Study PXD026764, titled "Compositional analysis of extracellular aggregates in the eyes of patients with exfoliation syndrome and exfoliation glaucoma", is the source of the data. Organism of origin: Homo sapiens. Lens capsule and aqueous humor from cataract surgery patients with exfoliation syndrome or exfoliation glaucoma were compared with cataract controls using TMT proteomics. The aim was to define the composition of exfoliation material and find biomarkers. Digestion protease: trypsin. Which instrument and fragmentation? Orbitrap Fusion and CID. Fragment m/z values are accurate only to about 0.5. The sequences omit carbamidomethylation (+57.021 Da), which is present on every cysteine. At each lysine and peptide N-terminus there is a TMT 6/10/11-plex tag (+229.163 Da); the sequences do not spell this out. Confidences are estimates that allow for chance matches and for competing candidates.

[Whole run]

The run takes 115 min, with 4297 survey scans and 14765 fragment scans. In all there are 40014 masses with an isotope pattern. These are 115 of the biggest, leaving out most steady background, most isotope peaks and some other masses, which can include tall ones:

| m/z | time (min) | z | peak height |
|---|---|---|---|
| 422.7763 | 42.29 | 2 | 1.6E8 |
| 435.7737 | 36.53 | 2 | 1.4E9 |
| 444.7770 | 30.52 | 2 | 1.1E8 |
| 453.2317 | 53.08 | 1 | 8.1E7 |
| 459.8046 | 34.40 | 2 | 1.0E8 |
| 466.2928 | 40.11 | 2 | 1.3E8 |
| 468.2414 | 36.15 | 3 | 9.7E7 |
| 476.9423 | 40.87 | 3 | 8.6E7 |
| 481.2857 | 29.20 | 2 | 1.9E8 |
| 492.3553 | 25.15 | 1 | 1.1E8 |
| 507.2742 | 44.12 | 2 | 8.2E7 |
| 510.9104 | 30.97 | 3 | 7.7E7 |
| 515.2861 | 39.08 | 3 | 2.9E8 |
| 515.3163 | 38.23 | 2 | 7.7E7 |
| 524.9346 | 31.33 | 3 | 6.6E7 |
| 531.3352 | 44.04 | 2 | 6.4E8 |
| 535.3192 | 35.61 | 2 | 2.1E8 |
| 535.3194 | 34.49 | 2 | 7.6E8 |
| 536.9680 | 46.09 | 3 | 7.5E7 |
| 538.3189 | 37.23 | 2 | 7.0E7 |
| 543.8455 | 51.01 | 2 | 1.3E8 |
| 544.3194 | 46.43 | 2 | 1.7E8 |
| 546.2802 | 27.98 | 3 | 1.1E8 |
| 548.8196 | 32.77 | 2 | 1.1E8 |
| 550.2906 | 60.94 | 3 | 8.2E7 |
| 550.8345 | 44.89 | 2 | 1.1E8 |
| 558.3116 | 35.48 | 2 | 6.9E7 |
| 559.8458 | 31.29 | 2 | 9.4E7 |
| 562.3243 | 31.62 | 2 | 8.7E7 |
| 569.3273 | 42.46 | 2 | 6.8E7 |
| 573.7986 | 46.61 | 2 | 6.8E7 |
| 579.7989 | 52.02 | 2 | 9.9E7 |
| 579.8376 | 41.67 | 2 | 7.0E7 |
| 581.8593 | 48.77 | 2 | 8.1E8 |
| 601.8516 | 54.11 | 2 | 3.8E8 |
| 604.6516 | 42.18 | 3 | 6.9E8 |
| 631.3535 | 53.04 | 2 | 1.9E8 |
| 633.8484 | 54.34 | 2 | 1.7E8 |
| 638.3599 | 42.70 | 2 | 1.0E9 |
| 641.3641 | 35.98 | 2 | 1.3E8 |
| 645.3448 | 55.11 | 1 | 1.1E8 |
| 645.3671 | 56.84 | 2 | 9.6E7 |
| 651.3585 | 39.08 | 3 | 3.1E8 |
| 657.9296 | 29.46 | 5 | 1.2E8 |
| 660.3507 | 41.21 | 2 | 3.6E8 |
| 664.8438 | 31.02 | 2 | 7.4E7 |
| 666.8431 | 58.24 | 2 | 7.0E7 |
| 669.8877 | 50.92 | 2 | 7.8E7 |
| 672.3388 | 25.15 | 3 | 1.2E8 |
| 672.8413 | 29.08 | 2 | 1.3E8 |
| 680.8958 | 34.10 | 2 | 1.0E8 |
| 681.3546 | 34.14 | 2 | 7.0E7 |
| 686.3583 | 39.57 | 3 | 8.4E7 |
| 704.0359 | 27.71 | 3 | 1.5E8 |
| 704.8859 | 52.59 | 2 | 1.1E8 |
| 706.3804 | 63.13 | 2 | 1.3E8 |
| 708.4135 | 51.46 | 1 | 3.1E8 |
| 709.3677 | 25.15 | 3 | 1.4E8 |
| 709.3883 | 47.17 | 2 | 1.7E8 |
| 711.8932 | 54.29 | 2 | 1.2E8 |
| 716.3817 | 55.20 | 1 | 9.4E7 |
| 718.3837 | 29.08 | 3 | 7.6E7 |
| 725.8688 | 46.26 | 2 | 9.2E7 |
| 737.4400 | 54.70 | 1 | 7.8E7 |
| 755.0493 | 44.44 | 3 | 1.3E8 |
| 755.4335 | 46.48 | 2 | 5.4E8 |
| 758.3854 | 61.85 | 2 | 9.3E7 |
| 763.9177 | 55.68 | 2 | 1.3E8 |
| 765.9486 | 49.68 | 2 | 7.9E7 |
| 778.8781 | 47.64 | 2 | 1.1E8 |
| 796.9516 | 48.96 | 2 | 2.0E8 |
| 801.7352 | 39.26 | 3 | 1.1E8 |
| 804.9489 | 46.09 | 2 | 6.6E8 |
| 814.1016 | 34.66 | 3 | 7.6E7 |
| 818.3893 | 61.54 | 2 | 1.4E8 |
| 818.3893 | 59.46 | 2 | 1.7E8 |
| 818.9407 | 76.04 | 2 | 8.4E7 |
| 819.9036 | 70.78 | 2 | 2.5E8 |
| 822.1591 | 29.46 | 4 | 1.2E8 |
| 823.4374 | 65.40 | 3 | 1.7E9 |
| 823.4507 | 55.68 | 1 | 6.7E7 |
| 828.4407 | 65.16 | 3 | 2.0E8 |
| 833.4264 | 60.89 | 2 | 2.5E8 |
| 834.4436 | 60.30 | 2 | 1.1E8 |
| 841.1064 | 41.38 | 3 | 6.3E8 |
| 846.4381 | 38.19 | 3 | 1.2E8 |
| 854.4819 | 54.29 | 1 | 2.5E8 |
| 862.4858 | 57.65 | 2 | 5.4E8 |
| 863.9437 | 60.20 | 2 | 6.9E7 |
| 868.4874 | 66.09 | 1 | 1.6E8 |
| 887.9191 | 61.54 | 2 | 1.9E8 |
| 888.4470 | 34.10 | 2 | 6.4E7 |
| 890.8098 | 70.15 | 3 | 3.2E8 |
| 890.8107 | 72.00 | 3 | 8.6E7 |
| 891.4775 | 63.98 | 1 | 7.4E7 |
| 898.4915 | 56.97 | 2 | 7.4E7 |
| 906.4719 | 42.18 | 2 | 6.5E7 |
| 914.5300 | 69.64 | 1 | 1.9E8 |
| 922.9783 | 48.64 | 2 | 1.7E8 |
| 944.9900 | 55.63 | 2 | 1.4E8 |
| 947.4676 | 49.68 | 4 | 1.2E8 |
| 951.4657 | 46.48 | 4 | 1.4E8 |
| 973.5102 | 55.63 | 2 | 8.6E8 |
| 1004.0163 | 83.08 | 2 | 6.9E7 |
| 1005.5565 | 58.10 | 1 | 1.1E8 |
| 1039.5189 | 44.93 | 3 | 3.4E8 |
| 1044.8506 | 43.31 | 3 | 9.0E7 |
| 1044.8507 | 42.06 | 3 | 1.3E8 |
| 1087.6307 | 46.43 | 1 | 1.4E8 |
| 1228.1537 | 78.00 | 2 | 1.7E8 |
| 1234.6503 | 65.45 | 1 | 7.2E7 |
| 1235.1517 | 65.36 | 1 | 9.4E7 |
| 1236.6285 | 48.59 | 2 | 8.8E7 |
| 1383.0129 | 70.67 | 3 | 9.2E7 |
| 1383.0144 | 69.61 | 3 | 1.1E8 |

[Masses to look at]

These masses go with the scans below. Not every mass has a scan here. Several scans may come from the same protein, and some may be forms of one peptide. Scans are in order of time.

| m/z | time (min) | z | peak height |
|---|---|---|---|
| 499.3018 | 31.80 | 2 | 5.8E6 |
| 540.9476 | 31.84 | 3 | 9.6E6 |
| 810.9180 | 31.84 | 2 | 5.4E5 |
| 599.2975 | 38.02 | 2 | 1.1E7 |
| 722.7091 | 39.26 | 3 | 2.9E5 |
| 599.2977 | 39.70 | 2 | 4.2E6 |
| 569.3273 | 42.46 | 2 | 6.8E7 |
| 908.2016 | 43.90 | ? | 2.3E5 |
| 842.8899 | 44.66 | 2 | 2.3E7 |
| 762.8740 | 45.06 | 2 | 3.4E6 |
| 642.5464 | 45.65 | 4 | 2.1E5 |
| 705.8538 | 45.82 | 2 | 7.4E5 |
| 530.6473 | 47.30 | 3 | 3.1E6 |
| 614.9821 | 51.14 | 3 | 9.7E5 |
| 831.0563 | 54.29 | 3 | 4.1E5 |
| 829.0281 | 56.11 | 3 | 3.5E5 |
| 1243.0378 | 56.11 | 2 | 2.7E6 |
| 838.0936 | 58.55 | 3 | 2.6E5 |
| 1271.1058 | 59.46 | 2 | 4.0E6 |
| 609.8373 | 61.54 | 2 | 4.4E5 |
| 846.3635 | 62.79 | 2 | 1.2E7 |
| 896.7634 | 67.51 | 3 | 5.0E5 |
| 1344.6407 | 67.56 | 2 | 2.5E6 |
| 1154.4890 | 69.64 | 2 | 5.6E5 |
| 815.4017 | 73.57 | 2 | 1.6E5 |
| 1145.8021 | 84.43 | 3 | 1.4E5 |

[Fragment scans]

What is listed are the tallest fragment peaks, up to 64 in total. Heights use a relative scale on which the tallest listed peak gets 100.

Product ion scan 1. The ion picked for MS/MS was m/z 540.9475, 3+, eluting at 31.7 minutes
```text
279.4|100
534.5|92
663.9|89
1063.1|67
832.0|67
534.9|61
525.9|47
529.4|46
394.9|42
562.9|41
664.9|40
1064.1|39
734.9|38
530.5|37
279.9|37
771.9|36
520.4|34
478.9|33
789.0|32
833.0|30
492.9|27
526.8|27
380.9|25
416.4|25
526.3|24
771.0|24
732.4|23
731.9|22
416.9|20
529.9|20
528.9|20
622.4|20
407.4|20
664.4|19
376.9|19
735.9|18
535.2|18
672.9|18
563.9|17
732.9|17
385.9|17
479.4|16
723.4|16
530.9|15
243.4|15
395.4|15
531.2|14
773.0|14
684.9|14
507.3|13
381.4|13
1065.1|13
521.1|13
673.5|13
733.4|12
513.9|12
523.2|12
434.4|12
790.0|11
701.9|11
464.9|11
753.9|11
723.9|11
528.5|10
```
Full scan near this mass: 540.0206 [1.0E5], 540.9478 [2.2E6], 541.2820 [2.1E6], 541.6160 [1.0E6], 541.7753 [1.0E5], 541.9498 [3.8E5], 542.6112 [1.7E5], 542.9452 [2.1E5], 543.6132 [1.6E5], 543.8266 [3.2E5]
Peptide candidates:
  RGDSGSPATWTTR (0.99)
From: Collagen alpha-3(IV) chain (COL4A3, Q01955)
Assigned peaks: 279.4 is b3(2+) | 534.5 is precursor-H2O(3+) | 663.9 is y5 | 1063.1 is y10 | 832.0 is y7 | 529.4 is b9(2+) | 394.9 is b6(2+) | 562.9 is y4 | 1064.1 is y10 iso1 | 734.9 is y6 | 478.9 is b8(2+) | 789.0 is b6 | 833.0 is y7 iso1 | 416.4 is y7(2+) | 622.4 is b10(2+) | 376.9 is y3 | 735.9 is y6 iso1 | 672.9 is b11(2+) | 563.9 is y4 iso1 | 385.9 is b1 | 723.4 is b12(2+) | 684.9 is b5-NH3 | 434.4 is b7-H2O(2+) | 790.0 is b6 iso1 | 701.9 is b5

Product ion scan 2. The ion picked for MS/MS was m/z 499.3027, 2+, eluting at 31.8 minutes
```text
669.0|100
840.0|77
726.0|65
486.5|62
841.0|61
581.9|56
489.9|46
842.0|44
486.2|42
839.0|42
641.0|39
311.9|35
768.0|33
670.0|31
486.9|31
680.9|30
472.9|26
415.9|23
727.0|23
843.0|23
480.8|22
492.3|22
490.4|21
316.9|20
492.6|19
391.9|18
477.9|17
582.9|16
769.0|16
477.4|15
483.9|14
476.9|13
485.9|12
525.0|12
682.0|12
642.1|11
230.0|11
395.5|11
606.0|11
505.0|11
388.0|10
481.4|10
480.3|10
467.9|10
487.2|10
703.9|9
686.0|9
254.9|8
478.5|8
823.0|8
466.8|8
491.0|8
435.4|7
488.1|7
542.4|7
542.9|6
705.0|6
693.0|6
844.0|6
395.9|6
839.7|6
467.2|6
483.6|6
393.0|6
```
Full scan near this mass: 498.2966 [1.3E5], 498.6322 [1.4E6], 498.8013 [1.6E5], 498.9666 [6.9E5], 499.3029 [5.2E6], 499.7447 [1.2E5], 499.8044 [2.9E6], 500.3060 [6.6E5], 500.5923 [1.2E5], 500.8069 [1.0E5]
Peptide candidates:
  SVGPVGPR (0.95)
From: Collagen alpha-2(V) chain (COL5A2, P05997) (or a close relative)
Assigned peaks: 669.0 is b5 | 726.0 is b6 | 581.9 is y6 | 489.9 is precursor-H2O(2+) | 670.0 is b5 iso1 | 680.9 is y7 | 472.9 is b3 | 415.9 is b2 | 727.0 is b6 iso1 | 316.9 is b1 | 582.9 is y6 iso1 | 525.0 is y5 | 682.0 is y7 iso1 | 388.0 is a2 | 823.0 is b7

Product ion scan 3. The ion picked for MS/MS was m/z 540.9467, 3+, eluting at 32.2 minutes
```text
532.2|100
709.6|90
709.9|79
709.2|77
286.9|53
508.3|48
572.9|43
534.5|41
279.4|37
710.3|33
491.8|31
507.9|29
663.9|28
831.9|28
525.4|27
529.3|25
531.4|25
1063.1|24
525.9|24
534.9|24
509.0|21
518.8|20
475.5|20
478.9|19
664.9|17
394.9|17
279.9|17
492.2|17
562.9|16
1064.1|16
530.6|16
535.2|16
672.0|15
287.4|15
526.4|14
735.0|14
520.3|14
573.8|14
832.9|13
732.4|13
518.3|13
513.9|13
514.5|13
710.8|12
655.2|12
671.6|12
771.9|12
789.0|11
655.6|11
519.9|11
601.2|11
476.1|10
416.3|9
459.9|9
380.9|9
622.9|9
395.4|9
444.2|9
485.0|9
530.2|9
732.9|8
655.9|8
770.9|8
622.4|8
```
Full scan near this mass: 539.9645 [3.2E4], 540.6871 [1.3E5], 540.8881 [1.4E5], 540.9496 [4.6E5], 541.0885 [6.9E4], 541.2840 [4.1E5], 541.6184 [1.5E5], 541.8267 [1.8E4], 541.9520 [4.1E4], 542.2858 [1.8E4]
The same precursor as scan 1. The peaks in common include that scan's b8(2+), b10(2+), y4, y5, y6, y7, y7(2+) and y10.
Peptide candidates:
  RGDSGSPATWTTR (0.85)
  anything else (0.15)
From: Collagen alpha-3(IV) chain (COL4A3, Q01955)
Assigned peaks: 532.2 is y10(2+) | 534.5 is precursor-H2O(3+) | 279.4 is b3(2+) | 663.9 is y5 | 831.9 is y7 | 1063.1 is y10 | 478.9 is b8(2+) | 394.9 is b6(2+) | 562.9 is y4 | 1064.1 is y10 iso1 | 735.0 is y6 | 832.9 is y7 iso1 | 789.0 is b6 | 416.3 is y7(2+) | 459.9 is y8(2+) | 622.4 is b10(2+)

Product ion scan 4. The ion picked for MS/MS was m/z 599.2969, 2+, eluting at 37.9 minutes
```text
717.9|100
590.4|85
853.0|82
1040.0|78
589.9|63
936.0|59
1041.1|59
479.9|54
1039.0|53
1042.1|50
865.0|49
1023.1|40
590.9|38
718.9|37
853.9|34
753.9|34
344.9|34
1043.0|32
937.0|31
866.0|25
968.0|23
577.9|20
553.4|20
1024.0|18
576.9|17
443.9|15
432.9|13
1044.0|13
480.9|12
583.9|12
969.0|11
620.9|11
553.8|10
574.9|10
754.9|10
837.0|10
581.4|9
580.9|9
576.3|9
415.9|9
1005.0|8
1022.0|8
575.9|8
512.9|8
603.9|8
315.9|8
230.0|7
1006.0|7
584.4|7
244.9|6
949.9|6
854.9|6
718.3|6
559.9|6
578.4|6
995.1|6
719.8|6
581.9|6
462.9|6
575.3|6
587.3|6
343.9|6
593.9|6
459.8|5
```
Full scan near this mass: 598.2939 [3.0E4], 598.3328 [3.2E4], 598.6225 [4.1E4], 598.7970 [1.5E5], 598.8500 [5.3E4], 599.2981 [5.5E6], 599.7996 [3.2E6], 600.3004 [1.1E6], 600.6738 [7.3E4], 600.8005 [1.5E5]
Peptide candidates:
  DVCNFASR (0.99)
From: Collagen alpha-3(IV) chain (COL4A3, Q01955)
Assigned peaks: 717.9 is b4 | 853.0 is y7 | 589.9 is precursor-H2O(2+) | 936.0 is b6 | 479.9 is y4 | 865.0 is b5 | 1023.1 is b7 | 853.9 is y7 iso1 | 753.9 is y6 | 344.9 is b1 | 937.0 is b6 iso1 | 866.0 is b5 iso1 | 1024.0 is b7 iso1 | 576.9 is y5-NH3 | 443.9 is b2 | 480.9 is y4 iso1 | 754.9 is y6 iso1 | 415.9 is a2 | 1005.0 is b7-H2O | 603.9 is b3 | 315.9 is y3-NH3 | 244.9 is y2-NH3 | 995.1 is a7 | 462.9 is y4-NH3 | 593.9 is y5

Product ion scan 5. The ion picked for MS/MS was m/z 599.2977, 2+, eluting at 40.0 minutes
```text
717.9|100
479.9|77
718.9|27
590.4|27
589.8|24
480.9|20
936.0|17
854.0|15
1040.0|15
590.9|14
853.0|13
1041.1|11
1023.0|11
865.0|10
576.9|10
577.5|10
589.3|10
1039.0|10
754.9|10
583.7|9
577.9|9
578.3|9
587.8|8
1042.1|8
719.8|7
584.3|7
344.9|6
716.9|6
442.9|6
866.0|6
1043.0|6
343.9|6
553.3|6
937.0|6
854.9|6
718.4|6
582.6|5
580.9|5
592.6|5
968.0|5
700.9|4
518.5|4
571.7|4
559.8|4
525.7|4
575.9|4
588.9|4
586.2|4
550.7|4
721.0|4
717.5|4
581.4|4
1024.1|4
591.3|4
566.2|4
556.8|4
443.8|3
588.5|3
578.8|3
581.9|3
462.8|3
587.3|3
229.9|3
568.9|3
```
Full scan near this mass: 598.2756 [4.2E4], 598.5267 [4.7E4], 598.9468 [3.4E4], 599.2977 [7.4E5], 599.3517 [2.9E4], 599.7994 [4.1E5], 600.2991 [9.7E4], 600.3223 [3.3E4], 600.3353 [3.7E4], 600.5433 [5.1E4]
The same precursor as scan 4, but 2 min later. Shared peaks include that scan's b1, b4, b5, b6, b7, y4 and y7.
Peptide candidates:
  DVCNFASR (0.90)
From: Collagen alpha-3(IV) chain (COL4A3, Q01955)
Assigned peaks: 717.9 is b4 | 479.9 is y4 | 589.8 is precursor-H2O(2+) | 480.9 is y4 iso1 | 936.0 is b6 | 853.0 is y7 | 1023.0 is b7 | 865.0 is b5 | 576.9 is y5-NH3 | 344.9 is b1 | 866.0 is b5 iso1 | 937.0 is b6 iso1 | 700.9 is b4-NH3 | 1024.1 is b7 iso1 | 462.8 is y4-NH3

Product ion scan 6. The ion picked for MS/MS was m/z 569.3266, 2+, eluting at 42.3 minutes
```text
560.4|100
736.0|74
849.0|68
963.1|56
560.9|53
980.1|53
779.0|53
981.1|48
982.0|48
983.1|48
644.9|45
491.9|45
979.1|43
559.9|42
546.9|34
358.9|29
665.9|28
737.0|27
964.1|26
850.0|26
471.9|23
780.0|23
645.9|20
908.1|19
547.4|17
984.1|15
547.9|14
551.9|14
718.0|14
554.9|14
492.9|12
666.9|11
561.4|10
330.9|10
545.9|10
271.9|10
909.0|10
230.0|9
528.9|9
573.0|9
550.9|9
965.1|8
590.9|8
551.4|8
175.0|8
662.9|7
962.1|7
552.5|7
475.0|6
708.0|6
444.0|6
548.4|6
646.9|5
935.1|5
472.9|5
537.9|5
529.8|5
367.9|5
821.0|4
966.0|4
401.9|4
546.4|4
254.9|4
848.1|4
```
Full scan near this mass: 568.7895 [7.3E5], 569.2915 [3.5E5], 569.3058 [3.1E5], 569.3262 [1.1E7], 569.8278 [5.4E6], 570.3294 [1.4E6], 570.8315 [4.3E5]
Peptide candidates:
  EITYINR (0.90)
From: Secreted frizzled-related protein 2 (SFRP2, Q96HF1)
Assigned peaks: 736.0 is b4 | 849.0 is b5 | 963.1 is b6 | 560.9 is precursor-NH3(2+) | 779.0 is y6 | 559.9 is precursor-H2O(2+) | 358.9 is b1 | 665.9 is y5 | 737.0 is b4 iso1 | 964.1 is b6 iso1 | 850.0 is b5 iso1 | 471.9 is b2 | 780.0 is y6 iso1 | 718.0 is b4-H2O | 554.9 is b3-H2O | 666.9 is y5 iso1 | 330.9 is a1 | 573.0 is b3 | 175.0 is y1 | 708.0 is a4 | 444.0 is a2 | 935.1 is a6 | 472.9 is b2 iso1 | 821.0 is a5 | 401.9 is y3

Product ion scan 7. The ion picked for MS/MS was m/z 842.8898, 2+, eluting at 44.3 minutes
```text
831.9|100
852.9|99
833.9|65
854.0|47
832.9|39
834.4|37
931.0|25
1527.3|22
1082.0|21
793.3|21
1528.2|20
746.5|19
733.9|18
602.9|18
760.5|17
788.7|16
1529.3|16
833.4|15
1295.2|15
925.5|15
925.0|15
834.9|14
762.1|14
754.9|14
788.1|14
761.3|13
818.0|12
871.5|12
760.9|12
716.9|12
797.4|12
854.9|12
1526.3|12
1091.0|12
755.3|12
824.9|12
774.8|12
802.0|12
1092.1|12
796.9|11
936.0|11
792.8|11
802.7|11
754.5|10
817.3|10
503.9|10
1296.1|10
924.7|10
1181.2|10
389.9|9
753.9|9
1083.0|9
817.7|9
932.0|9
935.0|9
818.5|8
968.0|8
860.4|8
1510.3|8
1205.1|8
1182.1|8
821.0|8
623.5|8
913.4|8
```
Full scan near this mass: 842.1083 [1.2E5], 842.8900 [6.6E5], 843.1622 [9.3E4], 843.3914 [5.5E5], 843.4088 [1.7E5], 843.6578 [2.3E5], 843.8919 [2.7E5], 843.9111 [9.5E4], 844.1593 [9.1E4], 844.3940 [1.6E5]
Against scan 5, the neutral mass is about 487.18 Da heavier. Recurring here: that scan's y7. Moved by the same mass: scan 5's b1 to 831.9 (b5 here), b4 to 1205.1 (b8 here), b7 to 1510.3 (b11 here).
Peptide candidates:
  CNVNDVCNFASR (0.99)
From: Collagen alpha-3(IV) chain (COL4A3, Q01955)
Assigned peaks: 831.9 is b5 | 852.9 is y7 | 833.9 is precursor-H2O(2+) | 854.0 is y7 iso1 | 832.9 is b5 iso1 | 834.4 is precursor-NH3(2+) | 931.0 is b6 | 1082.0 is y9 | 602.9 is b3 | 1295.2 is y11 | 716.9 is b4 | 1091.0 is b7 | 503.9 is b2 | 1296.1 is y11 iso1 | 1181.2 is y10 | 389.9 is b1 | 753.9 is y6 | 1083.0 is y9 iso1 | 932.0 is b6 iso1 | 968.0 is y8 | 1510.3 is b11 | 1205.1 is b8 | 1182.1 is y10 iso1

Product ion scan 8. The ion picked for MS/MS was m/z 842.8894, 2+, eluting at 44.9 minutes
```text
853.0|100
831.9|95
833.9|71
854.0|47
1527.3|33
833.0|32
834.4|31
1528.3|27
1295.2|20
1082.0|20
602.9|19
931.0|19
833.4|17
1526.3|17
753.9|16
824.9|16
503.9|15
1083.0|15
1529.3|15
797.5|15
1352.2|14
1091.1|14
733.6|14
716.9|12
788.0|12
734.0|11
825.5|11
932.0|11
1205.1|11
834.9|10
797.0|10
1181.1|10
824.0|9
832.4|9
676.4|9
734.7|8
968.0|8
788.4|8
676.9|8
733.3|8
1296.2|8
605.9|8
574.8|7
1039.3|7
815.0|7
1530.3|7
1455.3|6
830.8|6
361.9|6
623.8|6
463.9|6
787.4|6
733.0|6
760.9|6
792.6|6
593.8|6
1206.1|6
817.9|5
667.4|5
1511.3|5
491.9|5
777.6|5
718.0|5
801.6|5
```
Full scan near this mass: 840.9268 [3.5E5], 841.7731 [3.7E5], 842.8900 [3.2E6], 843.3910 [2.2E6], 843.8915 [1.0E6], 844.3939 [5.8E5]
Same precursor as scan 7. Shared peaks include scan 7's b7, b8, y6, y7, y8, y9, y10 and y11.
Peptide candidates:
  CNVNDVCNFASR (0.99)
From: Collagen alpha-3(IV) chain (COL4A3, Q01955)
Assigned peaks: 853.0 is y7 | 831.9 is b5 | 833.9 is precursor-H2O(2+) | 854.0 is y7 iso1 | 834.4 is precursor-NH3(2+) | 1295.2 is y11 | 1082.0 is y9 | 602.9 is b3 | 931.0 is b6 | 753.9 is y6 | 503.9 is b2 | 1083.0 is y9 iso1 | 1352.2 is b9 | 1091.1 is b7 | 716.9 is b4 | 932.0 is b6 iso1 | 1205.1 is b8 | 1181.1 is y10 | 968.0 is y8 | 1296.2 is y11 iso1 | 815.0 is b5-NH3 | 361.9 is a1 | 1206.1 is b8 iso1 | 718.0 is b4 iso1

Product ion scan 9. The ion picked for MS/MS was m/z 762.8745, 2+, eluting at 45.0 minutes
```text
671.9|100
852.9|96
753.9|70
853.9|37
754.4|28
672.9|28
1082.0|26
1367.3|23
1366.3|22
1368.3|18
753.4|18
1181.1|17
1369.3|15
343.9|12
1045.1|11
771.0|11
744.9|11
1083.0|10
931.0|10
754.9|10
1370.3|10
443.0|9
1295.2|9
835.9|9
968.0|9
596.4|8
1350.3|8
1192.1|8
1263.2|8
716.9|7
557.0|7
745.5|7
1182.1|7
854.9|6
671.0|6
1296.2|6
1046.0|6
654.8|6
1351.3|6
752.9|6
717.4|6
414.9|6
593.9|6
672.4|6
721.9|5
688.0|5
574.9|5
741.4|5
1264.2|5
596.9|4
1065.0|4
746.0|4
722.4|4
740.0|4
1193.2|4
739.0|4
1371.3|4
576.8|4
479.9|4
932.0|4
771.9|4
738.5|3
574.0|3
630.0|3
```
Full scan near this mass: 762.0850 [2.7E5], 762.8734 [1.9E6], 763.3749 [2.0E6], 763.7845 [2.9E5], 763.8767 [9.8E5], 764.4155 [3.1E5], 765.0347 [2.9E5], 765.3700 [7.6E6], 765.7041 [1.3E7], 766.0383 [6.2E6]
Relative to scan 8, this peptide measures about 160.03 Da lighter. Recurring here: scan 8's y6, y7, y8, y9 and y10. Shifted by that mass: scan 8's b2 to 343.9 (b1 here), b3 to 443.0 (b2 here), b4 to 557.0 (b3 here), b5 to 671.9 (b4 here), b6 to 771.0 (b5 here).
Peptide candidates:
  NVNDVCNFASR (0.99)
From: Collagen alpha-3(IV) chain (COL4A3, Q01955)
Assigned peaks: 671.9 is b4 | 852.9 is y7 | 753.9 is y6 | 853.9 is y7 iso1 | 754.4 is precursor-NH3(2+) | 1082.0 is y9 | 753.4 is precursor-H2O(2+) | 1181.1 is y10 | 343.9 is b1 | 1045.1 is b7 | 771.0 is b5 | 1083.0 is y9 iso1 | 931.0 is b6 | 443.0 is b2 | 835.9 is y7-NH3 | 968.0 is y8 | 1350.3 is b10 | 1192.1 is b8 | 1263.2 is b9 | 557.0 is b3 | 1182.1 is y10 iso1 | 1046.0 is b7 iso1 | 654.8 is b4-NH3 | 1351.3 is b10 iso1 | 752.9 is b5-H2O | 414.9 is a2 | 593.9 is y5 | 1264.2 is b9 iso1 | 1065.0 is y9-NH3 | 1193.2 is b8 iso1 | 576.8 is y5-NH3 | 479.9 is y4 | 932.0 is b6 iso1 | 771.9 is b5 iso1

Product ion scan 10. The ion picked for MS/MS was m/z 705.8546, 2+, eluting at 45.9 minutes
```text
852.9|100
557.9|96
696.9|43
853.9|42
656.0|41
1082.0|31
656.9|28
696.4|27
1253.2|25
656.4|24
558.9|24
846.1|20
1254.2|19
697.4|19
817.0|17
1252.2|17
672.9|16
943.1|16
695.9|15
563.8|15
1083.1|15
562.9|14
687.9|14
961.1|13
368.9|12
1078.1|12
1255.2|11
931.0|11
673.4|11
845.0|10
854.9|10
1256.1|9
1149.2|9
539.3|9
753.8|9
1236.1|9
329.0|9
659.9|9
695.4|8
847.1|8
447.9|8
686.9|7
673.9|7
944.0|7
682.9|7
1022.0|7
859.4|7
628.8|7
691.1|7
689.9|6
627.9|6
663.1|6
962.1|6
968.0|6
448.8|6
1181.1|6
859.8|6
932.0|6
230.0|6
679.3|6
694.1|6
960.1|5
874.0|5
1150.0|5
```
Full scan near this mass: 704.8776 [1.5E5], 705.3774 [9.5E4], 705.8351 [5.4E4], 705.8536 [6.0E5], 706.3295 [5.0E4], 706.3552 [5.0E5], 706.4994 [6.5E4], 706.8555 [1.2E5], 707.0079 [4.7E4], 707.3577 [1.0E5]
Relative to scan 9, the neutral mass is about 114.04 Da lighter. Recurring here: scan 9's y6, y7, y8 and y9. Moved by the same mass: scan 9's b2 to 329.0 (b1 here), b4 to 557.9 (b3 here), b6 to 817.0 (b5 here), b7 to 931.0 (b6 here), b8 to 1078.1 (b7 here).
Peptide candidates:
  VNDVCNFASR (0.99)
From: Collagen alpha-3(IV) chain (COL4A3, Q01955)
Assigned peaks: 852.9 is y7 | 557.9 is b3 | 696.9 is precursor-H2O(2+) | 853.9 is y7 iso1 | 1082.0 is y9 | 558.9 is b3 iso1 | 817.0 is b5 | 1083.1 is y9 iso1 | 1078.1 is b7 | 931.0 is b6 | 1149.2 is b8 | 753.8 is y6 | 1236.1 is b9 | 329.0 is b1 | 968.0 is y8 | 932.0 is b6 iso1 | 1150.0 is b8 iso1

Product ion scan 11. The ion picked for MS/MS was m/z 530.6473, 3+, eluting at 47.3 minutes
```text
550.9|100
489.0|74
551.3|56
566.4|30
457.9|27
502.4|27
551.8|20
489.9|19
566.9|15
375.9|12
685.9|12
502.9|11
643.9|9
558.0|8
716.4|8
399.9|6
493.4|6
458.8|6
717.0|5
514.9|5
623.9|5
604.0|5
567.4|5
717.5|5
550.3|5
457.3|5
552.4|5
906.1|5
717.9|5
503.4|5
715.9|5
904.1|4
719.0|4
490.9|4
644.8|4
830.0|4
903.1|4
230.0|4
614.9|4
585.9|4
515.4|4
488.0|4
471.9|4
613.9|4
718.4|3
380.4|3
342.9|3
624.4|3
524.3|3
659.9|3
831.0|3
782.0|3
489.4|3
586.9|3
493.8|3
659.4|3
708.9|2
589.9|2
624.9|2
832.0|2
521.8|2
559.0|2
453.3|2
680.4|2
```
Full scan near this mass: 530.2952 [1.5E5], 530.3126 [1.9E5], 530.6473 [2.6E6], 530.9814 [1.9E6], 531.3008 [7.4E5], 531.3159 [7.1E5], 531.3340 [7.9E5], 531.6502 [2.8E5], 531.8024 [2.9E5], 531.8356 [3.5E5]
Peptide candidates:
  LN[Deamidated]GVSERDLK (0.95)
From: Secreted frizzled-related protein 2 (SFRP2, Q96HF1)
Assigned peaks: 550.9 is b8(2+) | 489.0 is y2 | 566.4 is y8(2+) | 457.9 is b2 | 375.9 is y1 | 458.8 is b2 iso1 | 514.9 is b3 | 830.0 is b6 | 613.9 is b4 | 342.9 is b1

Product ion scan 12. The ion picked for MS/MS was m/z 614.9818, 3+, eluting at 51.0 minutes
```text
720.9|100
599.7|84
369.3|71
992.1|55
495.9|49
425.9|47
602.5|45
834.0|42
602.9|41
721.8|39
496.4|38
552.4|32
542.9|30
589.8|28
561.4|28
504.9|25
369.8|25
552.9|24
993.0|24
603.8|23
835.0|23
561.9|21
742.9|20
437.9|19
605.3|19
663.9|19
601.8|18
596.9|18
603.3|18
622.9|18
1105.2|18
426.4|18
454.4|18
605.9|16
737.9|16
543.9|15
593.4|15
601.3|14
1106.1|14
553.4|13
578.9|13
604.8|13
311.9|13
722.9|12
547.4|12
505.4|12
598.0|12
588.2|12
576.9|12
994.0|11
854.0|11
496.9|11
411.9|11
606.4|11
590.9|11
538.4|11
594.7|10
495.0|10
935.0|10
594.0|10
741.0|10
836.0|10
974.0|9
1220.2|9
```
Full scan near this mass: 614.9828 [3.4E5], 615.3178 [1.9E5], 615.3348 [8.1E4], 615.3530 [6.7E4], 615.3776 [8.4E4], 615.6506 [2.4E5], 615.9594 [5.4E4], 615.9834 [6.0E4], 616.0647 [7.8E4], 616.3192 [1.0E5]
Peptide candidates:
  AHGQDLGTLGSCLQ[Deamidated]R (0.95)
From: Collagen alpha-3(IV) chain (COL4A3, Q01955)
Assigned peaks: 720.9 is y6 | 369.3 is b5(2+) | 992.1 is y9 | 425.9 is b6(2+) | 834.0 is y7 | 721.8 is y6 iso1 | 496.4 is y9(2+) | 561.4 is b9(2+) | 504.9 is b8(2+) | 993.0 is y9 iso1 | 835.0 is y7 iso1 | 437.9 is b2 | 663.9 is y5 | 622.9 is b4 | 1105.2 is y10 | 454.4 is b7(2+) | 737.9 is b5 | 1106.1 is y10 iso1 | 311.9 is b4(2+) | 576.9 is y4 | 495.0 is b3 | 935.0 is y8 | 1220.2 is y11

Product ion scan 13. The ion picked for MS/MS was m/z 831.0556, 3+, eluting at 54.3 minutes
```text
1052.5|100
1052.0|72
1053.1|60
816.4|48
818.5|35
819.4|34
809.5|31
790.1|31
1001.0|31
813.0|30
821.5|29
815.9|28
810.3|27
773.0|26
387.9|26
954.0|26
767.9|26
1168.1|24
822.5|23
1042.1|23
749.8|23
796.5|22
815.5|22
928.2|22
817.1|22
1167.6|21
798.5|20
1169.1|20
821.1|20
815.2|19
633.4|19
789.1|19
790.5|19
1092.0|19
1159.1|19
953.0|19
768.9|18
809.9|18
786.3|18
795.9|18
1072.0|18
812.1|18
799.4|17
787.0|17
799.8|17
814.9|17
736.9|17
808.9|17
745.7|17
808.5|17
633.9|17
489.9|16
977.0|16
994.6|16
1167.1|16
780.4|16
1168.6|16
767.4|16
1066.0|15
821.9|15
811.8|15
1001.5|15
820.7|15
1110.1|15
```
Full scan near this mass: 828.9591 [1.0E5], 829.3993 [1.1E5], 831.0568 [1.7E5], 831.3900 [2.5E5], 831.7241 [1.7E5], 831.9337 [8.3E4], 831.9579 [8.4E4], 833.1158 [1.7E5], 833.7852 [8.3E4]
Peptide candidates:
  MEFTSSCPNVSERSFDNVR (0.98)
From: Beta-crystallin A3 (CRYBA1, P05813)
Assigned peaks: 1052.5 is b16(2+) | 928.2 is y16(2+) | 790.5 is y13(2+) | 1159.1 is b18(2+) | 799.8 is b12(2+) | 1066.0 is y18(2+) | 1001.5 is y17(2+)

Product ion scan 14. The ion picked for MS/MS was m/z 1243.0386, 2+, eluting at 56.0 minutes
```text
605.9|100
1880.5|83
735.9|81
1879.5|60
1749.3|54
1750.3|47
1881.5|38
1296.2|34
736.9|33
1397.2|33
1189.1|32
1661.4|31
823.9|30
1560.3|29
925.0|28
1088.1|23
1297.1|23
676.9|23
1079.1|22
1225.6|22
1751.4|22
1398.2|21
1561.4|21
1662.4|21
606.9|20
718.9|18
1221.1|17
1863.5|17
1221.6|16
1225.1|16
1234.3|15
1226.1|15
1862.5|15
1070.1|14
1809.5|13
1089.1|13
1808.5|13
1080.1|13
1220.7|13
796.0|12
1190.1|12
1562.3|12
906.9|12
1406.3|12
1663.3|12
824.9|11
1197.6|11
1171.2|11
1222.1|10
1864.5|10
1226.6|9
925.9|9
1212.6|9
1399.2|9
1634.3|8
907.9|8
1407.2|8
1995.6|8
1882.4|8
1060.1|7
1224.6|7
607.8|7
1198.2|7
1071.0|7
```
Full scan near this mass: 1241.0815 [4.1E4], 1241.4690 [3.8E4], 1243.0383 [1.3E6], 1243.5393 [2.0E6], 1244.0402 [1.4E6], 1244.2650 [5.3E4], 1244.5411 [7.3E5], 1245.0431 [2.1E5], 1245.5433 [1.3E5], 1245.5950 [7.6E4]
Peptide candidates:
  TCDAFTYTGCGGNDNNFVSR (0.99)
From: Tissue factor pathway inhibitor 2 (TFPI2, P48307)
Assigned peaks: 605.9 is b3 | 1880.5 is y17 iso1 | 735.9 is y6 | 1879.5 is y17 | 1749.3 is b14 | 1750.3 is b14 iso1 | 1296.2 is y12 | 736.9 is y6 iso1 | 1397.2 is y13 | 1189.1 is b8 | 1661.4 is y15 | 823.9 is b5 | 1560.3 is y14 | 925.0 is b6 | 1088.1 is b7 | 1297.1 is y12 iso1 | 676.9 is b4 | 1079.1 is y10 | 1398.2 is y13 iso1 | 1561.4 is y14 iso1 | 1662.4 is y15 iso1 | 606.9 is b3 iso1 | 718.9 is y6-NH3 | 1221.1 is y11-H2O | 1863.5 is y17-NH3 iso1 | 1862.5 is y17-NH3 | 1070.1 is b7-H2O | 1809.5 is y16 iso1 | 1089.1 is b7 iso1 | 1808.5 is y16 | 1080.1 is y10 iso1 | 796.0 is a5 | 1190.1 is b8 iso1 | 906.9 is b6-H2O | 1406.3 is b10 | 824.9 is b5 iso1 | 1171.2 is b8-H2O | 925.9 is b6 iso1 | 1634.3 is b13 | 907.9 is b6-H2O iso1 | 1407.2 is b10 iso1 | 1060.1 is a7 | 1071.0 is b7-H2O iso1

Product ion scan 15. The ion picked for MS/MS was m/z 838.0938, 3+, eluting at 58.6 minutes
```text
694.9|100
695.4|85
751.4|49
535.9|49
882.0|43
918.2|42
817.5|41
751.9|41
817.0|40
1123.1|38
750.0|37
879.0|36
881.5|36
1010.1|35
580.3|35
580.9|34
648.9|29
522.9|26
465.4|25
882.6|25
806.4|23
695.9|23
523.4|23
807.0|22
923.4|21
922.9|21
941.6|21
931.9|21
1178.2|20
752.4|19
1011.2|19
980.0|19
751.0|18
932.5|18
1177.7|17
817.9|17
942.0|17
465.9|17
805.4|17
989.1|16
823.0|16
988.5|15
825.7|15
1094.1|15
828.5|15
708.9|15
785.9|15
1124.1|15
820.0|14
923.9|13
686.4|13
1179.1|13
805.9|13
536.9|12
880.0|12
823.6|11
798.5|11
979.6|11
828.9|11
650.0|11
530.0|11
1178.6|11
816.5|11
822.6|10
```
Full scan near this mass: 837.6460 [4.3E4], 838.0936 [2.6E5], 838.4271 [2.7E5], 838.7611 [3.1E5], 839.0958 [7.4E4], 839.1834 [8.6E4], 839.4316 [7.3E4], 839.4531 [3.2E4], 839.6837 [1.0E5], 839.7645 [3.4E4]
Peptide candidates:
  NKNDDDNDIMETLCK (0.99)
From: Secreted frizzled-related protein 2 (SFRP2, Q96HF1)
Assigned peaks: 694.9 is b8(2+) | 751.4 is b9(2+) | 535.9 is y2 | 882.0 is b11(2+) | 817.5 is b10(2+) | 1123.1 is y7 | 750.0 is y4 | 879.0 is y5 | 1010.1 is y6 | 580.3 is b6(2+) | 522.9 is b5(2+) | 465.4 is b4(2+) | 1011.2 is y6 iso1 | 751.0 is y4 iso1 | 988.5 is b13(2+) | 1124.1 is y7 iso1 | 536.9 is y2 iso1 | 880.0 is y5 iso1

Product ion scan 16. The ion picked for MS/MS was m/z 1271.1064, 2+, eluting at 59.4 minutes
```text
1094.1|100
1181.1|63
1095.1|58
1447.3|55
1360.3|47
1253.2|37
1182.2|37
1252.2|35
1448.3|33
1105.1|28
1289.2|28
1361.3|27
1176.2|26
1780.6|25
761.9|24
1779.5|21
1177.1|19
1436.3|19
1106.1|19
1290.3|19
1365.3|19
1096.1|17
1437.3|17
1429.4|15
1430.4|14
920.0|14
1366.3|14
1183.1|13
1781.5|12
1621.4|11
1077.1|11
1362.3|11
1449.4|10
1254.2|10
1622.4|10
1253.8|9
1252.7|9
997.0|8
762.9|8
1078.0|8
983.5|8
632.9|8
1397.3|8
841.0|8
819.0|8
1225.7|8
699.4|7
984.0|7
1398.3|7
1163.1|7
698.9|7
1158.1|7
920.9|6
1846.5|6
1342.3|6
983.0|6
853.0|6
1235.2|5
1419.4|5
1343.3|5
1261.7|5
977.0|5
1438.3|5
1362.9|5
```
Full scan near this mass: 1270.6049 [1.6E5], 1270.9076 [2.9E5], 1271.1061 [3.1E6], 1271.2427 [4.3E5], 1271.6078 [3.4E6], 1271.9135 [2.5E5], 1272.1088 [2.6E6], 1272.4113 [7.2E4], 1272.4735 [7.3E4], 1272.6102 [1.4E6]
Peptide candidates:
  TSAGSEGTGQALASPGSCLEEFR (0.99)
From: Collagen alpha-3(IV) chain (COL4A3, Q01955)
Assigned peaks: 1094.1 is y9 | 1181.1 is y10 | 1095.1 is y9 iso1 | 1447.3 is b14 | 1360.3 is b13 | 1182.2 is y10 iso1 | 1252.2 is y11 | 1448.3 is b14 iso1 | 1105.1 is b10 | 1289.2 is b12 | 1361.3 is b13 iso1 | 1176.2 is b11 | 1780.6 is y17 iso1 | 761.9 is b6 | 1779.5 is y17 | 1177.1 is b11 iso1 | 1436.3 is y13 | 1106.1 is b10 iso1 | 1290.3 is b12 iso1 | 1365.3 is y12 | 1437.3 is y13 iso1 | 1429.4 is b14-H2O | 920.0 is b8 | 1366.3 is y12 iso1 | 1621.4 is y15 | 1077.1 is y9-NH3 or a10 | 1622.4 is y15 iso1 | 997.0 is y8 | 762.9 is b6 iso1 | 632.9 is b5 | 819.0 is b7 | 1163.1 is y10-H2O | 1158.1 is b11-H2O | 920.9 is b8 iso1 | 1342.3 is b13-H2O | 853.0 is y6 | 1235.2 is y11-NH3 | 1261.7 is precursor-H2O(2+) | 977.0 is b9

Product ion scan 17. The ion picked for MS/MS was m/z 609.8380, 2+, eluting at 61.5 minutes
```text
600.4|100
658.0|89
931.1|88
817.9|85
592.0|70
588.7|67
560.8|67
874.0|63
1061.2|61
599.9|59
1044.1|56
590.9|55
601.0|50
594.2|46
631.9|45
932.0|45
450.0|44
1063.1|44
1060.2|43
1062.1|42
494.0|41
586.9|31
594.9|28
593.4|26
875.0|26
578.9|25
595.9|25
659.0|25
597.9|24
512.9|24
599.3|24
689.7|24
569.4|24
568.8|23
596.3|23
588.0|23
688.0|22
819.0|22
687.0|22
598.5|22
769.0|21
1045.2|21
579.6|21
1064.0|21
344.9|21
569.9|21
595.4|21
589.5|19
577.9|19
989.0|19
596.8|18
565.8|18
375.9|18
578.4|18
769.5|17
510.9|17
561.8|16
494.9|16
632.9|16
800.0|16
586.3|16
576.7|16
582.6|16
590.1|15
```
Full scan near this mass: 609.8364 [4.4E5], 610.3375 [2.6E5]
Peptide candidates:
  DSEAWLLR (0.95)
From: Protein crumbs homolog 2 (CRB2, Q5IJ48)
Assigned peaks: 600.4 is precursor-H2O(2+) | 658.0 is y5 | 931.1 is b6 | 817.9 is b5 | 560.8 is b3 | 874.0 is y7 | 1044.1 is b7 | 631.9 is b4 | 932.0 is b6 iso1 | 586.9 is y4 | 875.0 is y7 iso1 | 659.0 is y5 iso1 | 819.0 is b5 iso1 | 1045.2 is b7 iso1 | 344.9 is b1 | 561.8 is b3 iso1 | 632.9 is b4 iso1 | 800.0 is b5-H2O

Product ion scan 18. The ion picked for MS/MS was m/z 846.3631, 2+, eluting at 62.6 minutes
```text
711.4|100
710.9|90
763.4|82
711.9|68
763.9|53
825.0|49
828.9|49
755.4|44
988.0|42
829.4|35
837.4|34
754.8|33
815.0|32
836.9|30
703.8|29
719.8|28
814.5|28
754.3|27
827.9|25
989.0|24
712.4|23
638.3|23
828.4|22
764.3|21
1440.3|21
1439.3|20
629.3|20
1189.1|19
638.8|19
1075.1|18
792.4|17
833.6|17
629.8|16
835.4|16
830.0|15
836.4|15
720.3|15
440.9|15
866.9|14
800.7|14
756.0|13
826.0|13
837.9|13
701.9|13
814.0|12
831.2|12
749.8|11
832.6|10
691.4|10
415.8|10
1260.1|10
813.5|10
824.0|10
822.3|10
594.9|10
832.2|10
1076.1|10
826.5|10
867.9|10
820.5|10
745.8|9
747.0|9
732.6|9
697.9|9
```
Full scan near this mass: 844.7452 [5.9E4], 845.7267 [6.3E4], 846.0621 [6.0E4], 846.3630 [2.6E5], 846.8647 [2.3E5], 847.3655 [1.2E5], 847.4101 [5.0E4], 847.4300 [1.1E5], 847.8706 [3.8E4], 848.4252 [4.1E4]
Peptide candidates:
  GTCNYYSNSYSF (0.70)
  anything else (0.30)
From: Collagen alpha-3(IV) chain (COL4A3, Q01955), if the peptide is right
Assigned peaks: 825.0 is b5 | 988.0 is b6 | 837.4 is precursor-H2O(2+) | 703.8 is y6 | 989.0 is b6 iso1 | 1440.3 is b10 iso1 | 1439.3 is b10 | 1189.1 is b8 | 1075.1 is b7 | 866.9 is y7 | 826.0 is b5 iso1 | 415.8 is y3 | 1076.1 is b7 iso1 | 867.9 is y7 iso1

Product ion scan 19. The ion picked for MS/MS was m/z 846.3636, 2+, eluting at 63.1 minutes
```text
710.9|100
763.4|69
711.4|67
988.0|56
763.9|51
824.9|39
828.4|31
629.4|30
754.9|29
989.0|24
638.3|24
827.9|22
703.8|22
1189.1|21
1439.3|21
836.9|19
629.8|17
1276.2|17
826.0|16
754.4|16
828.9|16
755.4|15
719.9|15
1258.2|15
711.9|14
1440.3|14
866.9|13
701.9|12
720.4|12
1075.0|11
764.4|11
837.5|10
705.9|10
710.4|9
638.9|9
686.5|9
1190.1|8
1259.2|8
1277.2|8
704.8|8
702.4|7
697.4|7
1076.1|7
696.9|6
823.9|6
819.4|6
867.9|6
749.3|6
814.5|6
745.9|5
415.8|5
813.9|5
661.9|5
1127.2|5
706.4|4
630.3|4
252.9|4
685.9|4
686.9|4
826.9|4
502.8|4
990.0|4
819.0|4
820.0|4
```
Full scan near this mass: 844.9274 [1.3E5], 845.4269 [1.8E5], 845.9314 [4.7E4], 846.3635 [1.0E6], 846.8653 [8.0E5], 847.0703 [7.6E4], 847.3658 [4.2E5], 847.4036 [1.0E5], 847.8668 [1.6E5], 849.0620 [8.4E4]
Peptide candidates:
  GTCNYYSNSYSF (0.99)
From: Collagen alpha-3(IV) chain (COL4A3, Q01955)
Assigned peaks: 988.0 is b6 | 824.9 is b5 | 989.0 is b6 iso1 | 703.8 is y6 | 1189.1 is b8 | 1439.3 is b10 | 836.9 is precursor-H2O(2+) | 1276.2 is b9 | 826.0 is b5 iso1 | 1258.2 is b9-H2O | 1440.3 is b10 iso1 | 866.9 is y7 | 1075.0 is b7 | 1190.1 is b8 iso1 | 1277.2 is b9 iso1 | 704.8 is y6 iso1 | 1076.1 is b7 iso1 | 867.9 is y7 iso1 | 415.8 is y3 | 661.9 is b4 | 1127.2 is y9-NH3 | 252.9 is y2 | 685.9 is y6-H2O | 502.8 is y4

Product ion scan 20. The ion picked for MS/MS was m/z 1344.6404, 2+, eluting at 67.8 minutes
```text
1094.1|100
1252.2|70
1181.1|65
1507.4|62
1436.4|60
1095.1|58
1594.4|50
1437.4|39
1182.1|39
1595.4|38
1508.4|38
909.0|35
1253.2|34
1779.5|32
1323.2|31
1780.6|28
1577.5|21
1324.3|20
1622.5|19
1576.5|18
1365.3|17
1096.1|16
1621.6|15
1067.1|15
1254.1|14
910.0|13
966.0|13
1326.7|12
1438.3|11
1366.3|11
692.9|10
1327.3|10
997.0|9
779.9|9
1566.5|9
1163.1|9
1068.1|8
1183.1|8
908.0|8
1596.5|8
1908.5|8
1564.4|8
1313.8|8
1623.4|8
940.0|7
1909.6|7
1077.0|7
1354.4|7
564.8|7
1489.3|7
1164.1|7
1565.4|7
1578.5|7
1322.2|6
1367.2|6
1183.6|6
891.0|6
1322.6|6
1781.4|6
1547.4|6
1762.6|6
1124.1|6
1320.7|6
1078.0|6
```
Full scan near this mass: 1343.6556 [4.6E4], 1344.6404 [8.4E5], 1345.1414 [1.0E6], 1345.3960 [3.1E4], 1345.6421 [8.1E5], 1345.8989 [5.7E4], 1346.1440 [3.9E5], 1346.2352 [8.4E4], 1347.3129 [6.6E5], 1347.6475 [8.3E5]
Relative to scan 16, this peptide measures about 147.07 Da heavier. Recurring here: scan 16's y8, y9, y10, y11, y12, y13, y15 and y17. Shifted by that mass: scan 16's b5 to 779.9 (b6 here), b6 to 909.0 (b7 here), b7 to 966.0 (b8 here), b8 to 1067.1 (b9 here), b9 to 1124.1 (b10 here).
Peptide candidates:
  FTSAGSEGTGQALASPGSCLEEFR (0.99)
From: Collagen alpha-3(IV) chain (COL4A3, Q01955)
Assigned peaks: 1094.1 is y9 | 1252.2 is y11 | 1181.1 is y10 | 1507.4 is b14 | 1436.4 is y13 | 1095.1 is y9 iso1 | 1594.4 is b15 | 1437.4 is y13 iso1 | 1182.1 is y10 iso1 | 1595.4 is b15 iso1 | 1508.4 is b14 iso1 | 909.0 is b7 | 1253.2 is y11 iso1 | 1779.5 is y17 | 1323.2 is b12 | 1780.6 is y17 iso1 | 1577.5 is b15-NH3 | 1324.3 is b12 iso1 | 1576.5 is b15-H2O | 1365.3 is y12 | 1621.6 is y15 | 1067.1 is b9 | 910.0 is b7 iso1 | 966.0 is b8 | 1366.3 is y12 iso1 | 692.9 is y5 or b5 | 997.0 is y8 | 779.9 is b6 | 1566.5 is a15 | 1163.1 is y10-H2O | 1068.1 is b9 iso1 | 1908.5 is y18 | 1564.4 is y14 | 940.0 is y7 | 1909.6 is y18 iso1 | 1077.0 is y9-NH3 | 564.8 is b3 | 1489.3 is b14-H2O | 1565.4 is y14 iso1 | 1578.5 is b15-NH3 iso1 | 891.0 is b7-H2O | 1547.4 is y14-NH3 | 1762.6 is y17-NH3 | 1124.1 is b10 | 1078.0 is y9-NH3 iso1

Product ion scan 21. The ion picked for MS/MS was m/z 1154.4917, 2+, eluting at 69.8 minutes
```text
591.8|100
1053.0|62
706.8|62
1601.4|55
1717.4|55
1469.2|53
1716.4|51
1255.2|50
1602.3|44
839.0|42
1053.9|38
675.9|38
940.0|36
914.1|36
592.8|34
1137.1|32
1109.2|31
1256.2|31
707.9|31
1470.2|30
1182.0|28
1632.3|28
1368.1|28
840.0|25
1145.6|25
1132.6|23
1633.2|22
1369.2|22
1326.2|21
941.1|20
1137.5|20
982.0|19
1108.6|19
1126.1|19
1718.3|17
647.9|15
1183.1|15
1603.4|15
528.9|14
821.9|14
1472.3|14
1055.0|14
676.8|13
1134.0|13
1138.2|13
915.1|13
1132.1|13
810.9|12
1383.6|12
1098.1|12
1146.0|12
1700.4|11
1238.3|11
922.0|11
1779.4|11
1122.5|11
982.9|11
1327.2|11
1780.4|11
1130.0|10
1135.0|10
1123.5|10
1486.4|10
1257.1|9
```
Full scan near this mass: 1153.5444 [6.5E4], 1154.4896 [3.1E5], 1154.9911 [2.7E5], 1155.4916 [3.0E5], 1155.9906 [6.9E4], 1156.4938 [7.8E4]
Peptide candidates:
  ANNFYTWEACDDACWR (0.99)
From: Tissue factor pathway inhibitor 2 (TFPI2, P48307)
Assigned peaks: 591.8 is y4 | 1053.0 is y8 | 706.8 is y5 | 1601.4 is b11 | 1717.4 is b12 iso1 | 1469.2 is y11 | 1716.4 is b12 | 1255.2 is b8 | 1602.3 is b11 iso1 | 839.0 is b5 | 1053.9 is y8 iso1 | 675.9 is b4 | 940.0 is b6 | 592.8 is y4 iso1 | 1109.2 is b7-NH3 | 1256.2 is b8 iso1 | 707.9 is y5 iso1 | 1470.2 is y11 iso1 | 1182.0 is y9 | 1632.3 is y12 | 1368.1 is y10 | 840.0 is b5 iso1 | 1633.2 is y12 iso1 | 1369.2 is y10 iso1 | 1326.2 is b9 | 941.1 is b6 iso1 | 982.0 is y7 | 1126.1 is b7 | 647.9 is a4 | 1183.1 is y9 iso1 | 528.9 is b3 | 821.9 is y6 | 676.8 is b4 iso1 | 1098.1 is a7 | 1238.3 is b8-NH3 | 922.0 is b6-H2O | 1779.4 is y13 | 982.9 is y7 iso1 | 1327.2 is b9 iso1 | 1780.4 is y13 iso1 | 1486.4 is b10

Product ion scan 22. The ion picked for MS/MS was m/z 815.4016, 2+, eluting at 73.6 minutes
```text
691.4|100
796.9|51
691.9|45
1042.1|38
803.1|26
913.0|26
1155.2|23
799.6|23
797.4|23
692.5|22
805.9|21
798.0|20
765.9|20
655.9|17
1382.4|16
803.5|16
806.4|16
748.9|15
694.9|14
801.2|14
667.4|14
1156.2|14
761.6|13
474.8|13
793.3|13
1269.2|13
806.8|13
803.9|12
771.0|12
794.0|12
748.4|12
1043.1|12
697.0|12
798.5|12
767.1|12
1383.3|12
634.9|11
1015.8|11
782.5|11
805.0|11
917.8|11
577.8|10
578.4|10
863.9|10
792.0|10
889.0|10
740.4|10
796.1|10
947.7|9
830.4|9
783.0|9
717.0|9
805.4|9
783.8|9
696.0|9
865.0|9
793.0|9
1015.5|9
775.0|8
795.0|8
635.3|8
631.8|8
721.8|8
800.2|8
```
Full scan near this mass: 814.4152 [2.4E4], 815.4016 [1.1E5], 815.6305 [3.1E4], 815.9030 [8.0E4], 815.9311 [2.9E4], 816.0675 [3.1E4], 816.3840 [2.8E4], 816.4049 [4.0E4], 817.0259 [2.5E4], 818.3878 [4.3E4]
Peptide candidates:
  SYNTAFELNIND (0.99)
From: Interleukin-36 gamma (IL36G, Q9NZH8)
Assigned peaks: 1042.1 is b7 | 913.0 is b6 | 1155.2 is b8 | 765.9 is b5 | 1382.4 is b10 | 748.9 is b5-NH3 | 694.9 is b4 | 1156.2 is b8 iso1 | 474.8 is y4 | 1269.2 is b9 | 1043.1 is b7 iso1 | 767.1 is b5 iso1 | 1383.3 is b10 iso1 | 717.0 is y6

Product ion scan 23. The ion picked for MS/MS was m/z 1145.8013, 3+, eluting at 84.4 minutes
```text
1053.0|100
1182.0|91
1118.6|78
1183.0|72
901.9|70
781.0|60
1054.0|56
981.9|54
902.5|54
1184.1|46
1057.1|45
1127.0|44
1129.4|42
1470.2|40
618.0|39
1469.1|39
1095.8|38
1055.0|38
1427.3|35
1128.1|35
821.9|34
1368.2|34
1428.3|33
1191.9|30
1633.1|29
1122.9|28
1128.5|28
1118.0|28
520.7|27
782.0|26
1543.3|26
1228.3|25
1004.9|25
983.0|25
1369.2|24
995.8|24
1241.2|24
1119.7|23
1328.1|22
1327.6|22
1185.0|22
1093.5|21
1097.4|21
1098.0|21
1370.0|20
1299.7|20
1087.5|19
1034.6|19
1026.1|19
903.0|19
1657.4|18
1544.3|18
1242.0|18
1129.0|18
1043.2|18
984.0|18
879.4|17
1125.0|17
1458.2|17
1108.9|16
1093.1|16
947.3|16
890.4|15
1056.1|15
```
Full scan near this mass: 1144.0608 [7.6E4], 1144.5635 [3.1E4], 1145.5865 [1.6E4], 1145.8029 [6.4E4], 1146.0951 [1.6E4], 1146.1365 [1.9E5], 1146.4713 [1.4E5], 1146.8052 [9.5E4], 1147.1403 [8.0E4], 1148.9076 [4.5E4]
Peptide candidates:
  Q[Deamidated]FLYGGCEGNAN[Deamidated]NFYTWEACDDACWR (0.35)
  Q[Deamidated]FLYGGCEGNANN[Deamidated]FYTWEACDDACWR (0.15)
  Q[Deamidated]FLYGGCEGN[Deamidated]ANNFYTWEACDDACWR (0.15)
  QFLYGGCEGN[Deamidated]AN[Deamidated]NFYTWEACDDACWR (0.15)
  anything else (0.20)
From: Tissue factor pathway inhibitor 2 (TFPI2, P48307), if the peptide is right
Assigned peaks, assuming the first: 1053.0 is y8 | 1182.0 is y9 | 1183.0 is y9 iso1 | 901.9 is b14(2+) | 1054.0 is y8 iso1 | 981.9 is y7 | 1127.0 is b17(2+) | 1470.2 is y11 iso1 | 1469.1 is y11 | 1427.3 is b11 | 821.9 is y6 | 1368.2 is y10 | 1428.3 is b11 iso1 | 1191.9 is b18(2+) | 520.7 is y3 | 1004.9 is y15(2+) | 983.0 is y7 iso1 | 1369.2 is y10 iso1 | 1327.6 is y22(2+) | 1097.4 is y17(2+) | 1034.6 is b16(2+) | 1458.2 is b23(2+) | 947.3 is y14(2+) | 890.4 is y13(2+)

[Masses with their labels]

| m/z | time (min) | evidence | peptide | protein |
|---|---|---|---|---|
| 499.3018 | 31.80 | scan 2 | SVGPVGPR | COL5A2 (or a close relative) |
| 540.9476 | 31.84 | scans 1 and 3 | RGDSGSPATWTTR | COL4A3 |
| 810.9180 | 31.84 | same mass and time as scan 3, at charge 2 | RGDSGSPATWTTR | COL4A3 |
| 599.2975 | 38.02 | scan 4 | DVCNFASR | COL4A3 |
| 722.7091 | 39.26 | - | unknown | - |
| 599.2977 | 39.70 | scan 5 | DVCNFASR | COL4A3 |
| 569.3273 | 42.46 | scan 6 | EITYINR | SFRP2 |
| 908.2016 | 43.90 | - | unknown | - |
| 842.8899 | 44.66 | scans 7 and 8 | CNVNDVCNFASR | COL4A3 |
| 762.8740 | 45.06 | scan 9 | NVNDVCNFASR | COL4A3 |
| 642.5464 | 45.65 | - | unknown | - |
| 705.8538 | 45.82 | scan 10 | VNDVCNFASR | COL4A3 |
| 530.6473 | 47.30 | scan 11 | LN[Deamidated]GVSERDLK | SFRP2 |
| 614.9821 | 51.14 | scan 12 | AHGQDLGTLGSCLQ[Deamidated]R | COL4A3 |
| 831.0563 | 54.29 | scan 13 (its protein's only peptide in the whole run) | MEFTSSCPNVSERSFDNVR | CRYBA1 (rests on one peptide) |
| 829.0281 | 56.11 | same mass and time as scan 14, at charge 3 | TCDAFTYTGCGGNDNNFVSR | TFPI2 |
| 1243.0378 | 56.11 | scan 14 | TCDAFTYTGCGGNDNNFVSR | TFPI2 |
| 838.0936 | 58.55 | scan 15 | NKNDDDNDIMETLCK | SFRP2 |
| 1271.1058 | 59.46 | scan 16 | TSAGSEGTGQALASPGSCLEEFR | COL4A3 |
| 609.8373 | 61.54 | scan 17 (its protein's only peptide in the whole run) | DSEAWLLR | CRB2 (rests on one peptide) |
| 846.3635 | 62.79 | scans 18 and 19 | GTCNYYSNSYSF | COL4A3 |
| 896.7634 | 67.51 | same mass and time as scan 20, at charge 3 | FTSAGSEGTGQALASPGSCLEEFR | COL4A3 |
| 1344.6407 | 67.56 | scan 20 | FTSAGSEGTGQALASPGSCLEEFR | COL4A3 |
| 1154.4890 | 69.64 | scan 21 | ANNFYTWEACDDACWR | TFPI2 |
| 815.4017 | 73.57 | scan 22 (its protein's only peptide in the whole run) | SYNTAFELNIND | IL36G (rests on one peptide) |
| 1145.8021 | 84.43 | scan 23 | Q[Deamidated]FLYGGCEGNAN[Deamidated]NFYTWEACDDACWR (only a guess) | TFPI2, if the peptide is right |

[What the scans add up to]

- Scans 1, 3, 4, 5, 7, 8, 9, 10, 12, 16, 19 and 20: 9 peptides of Collagen alpha-3(IV) chain (COL4A3, Q01955). These scans cover residues 1432-1444, 1482-1496, 1505-1516, 1586-1609 and 1620-1631 of its 1670 residues. Scan 18 may belong here too.
- Scans 6, 11 and 15: 3 peptides of Secreted frizzled-related protein 2 (SFRP2, Q96HF1). These scans cover residues 177-191, 202-208 and 224-233 of its 295 residues.
- Scans 14 and 21: 2 peptides of Tissue factor pathway inhibitor 2 (TFPI2, P48307). These scans cover residues 73-88 and 182-201 of its 235 residues. Scan 23 may belong here too.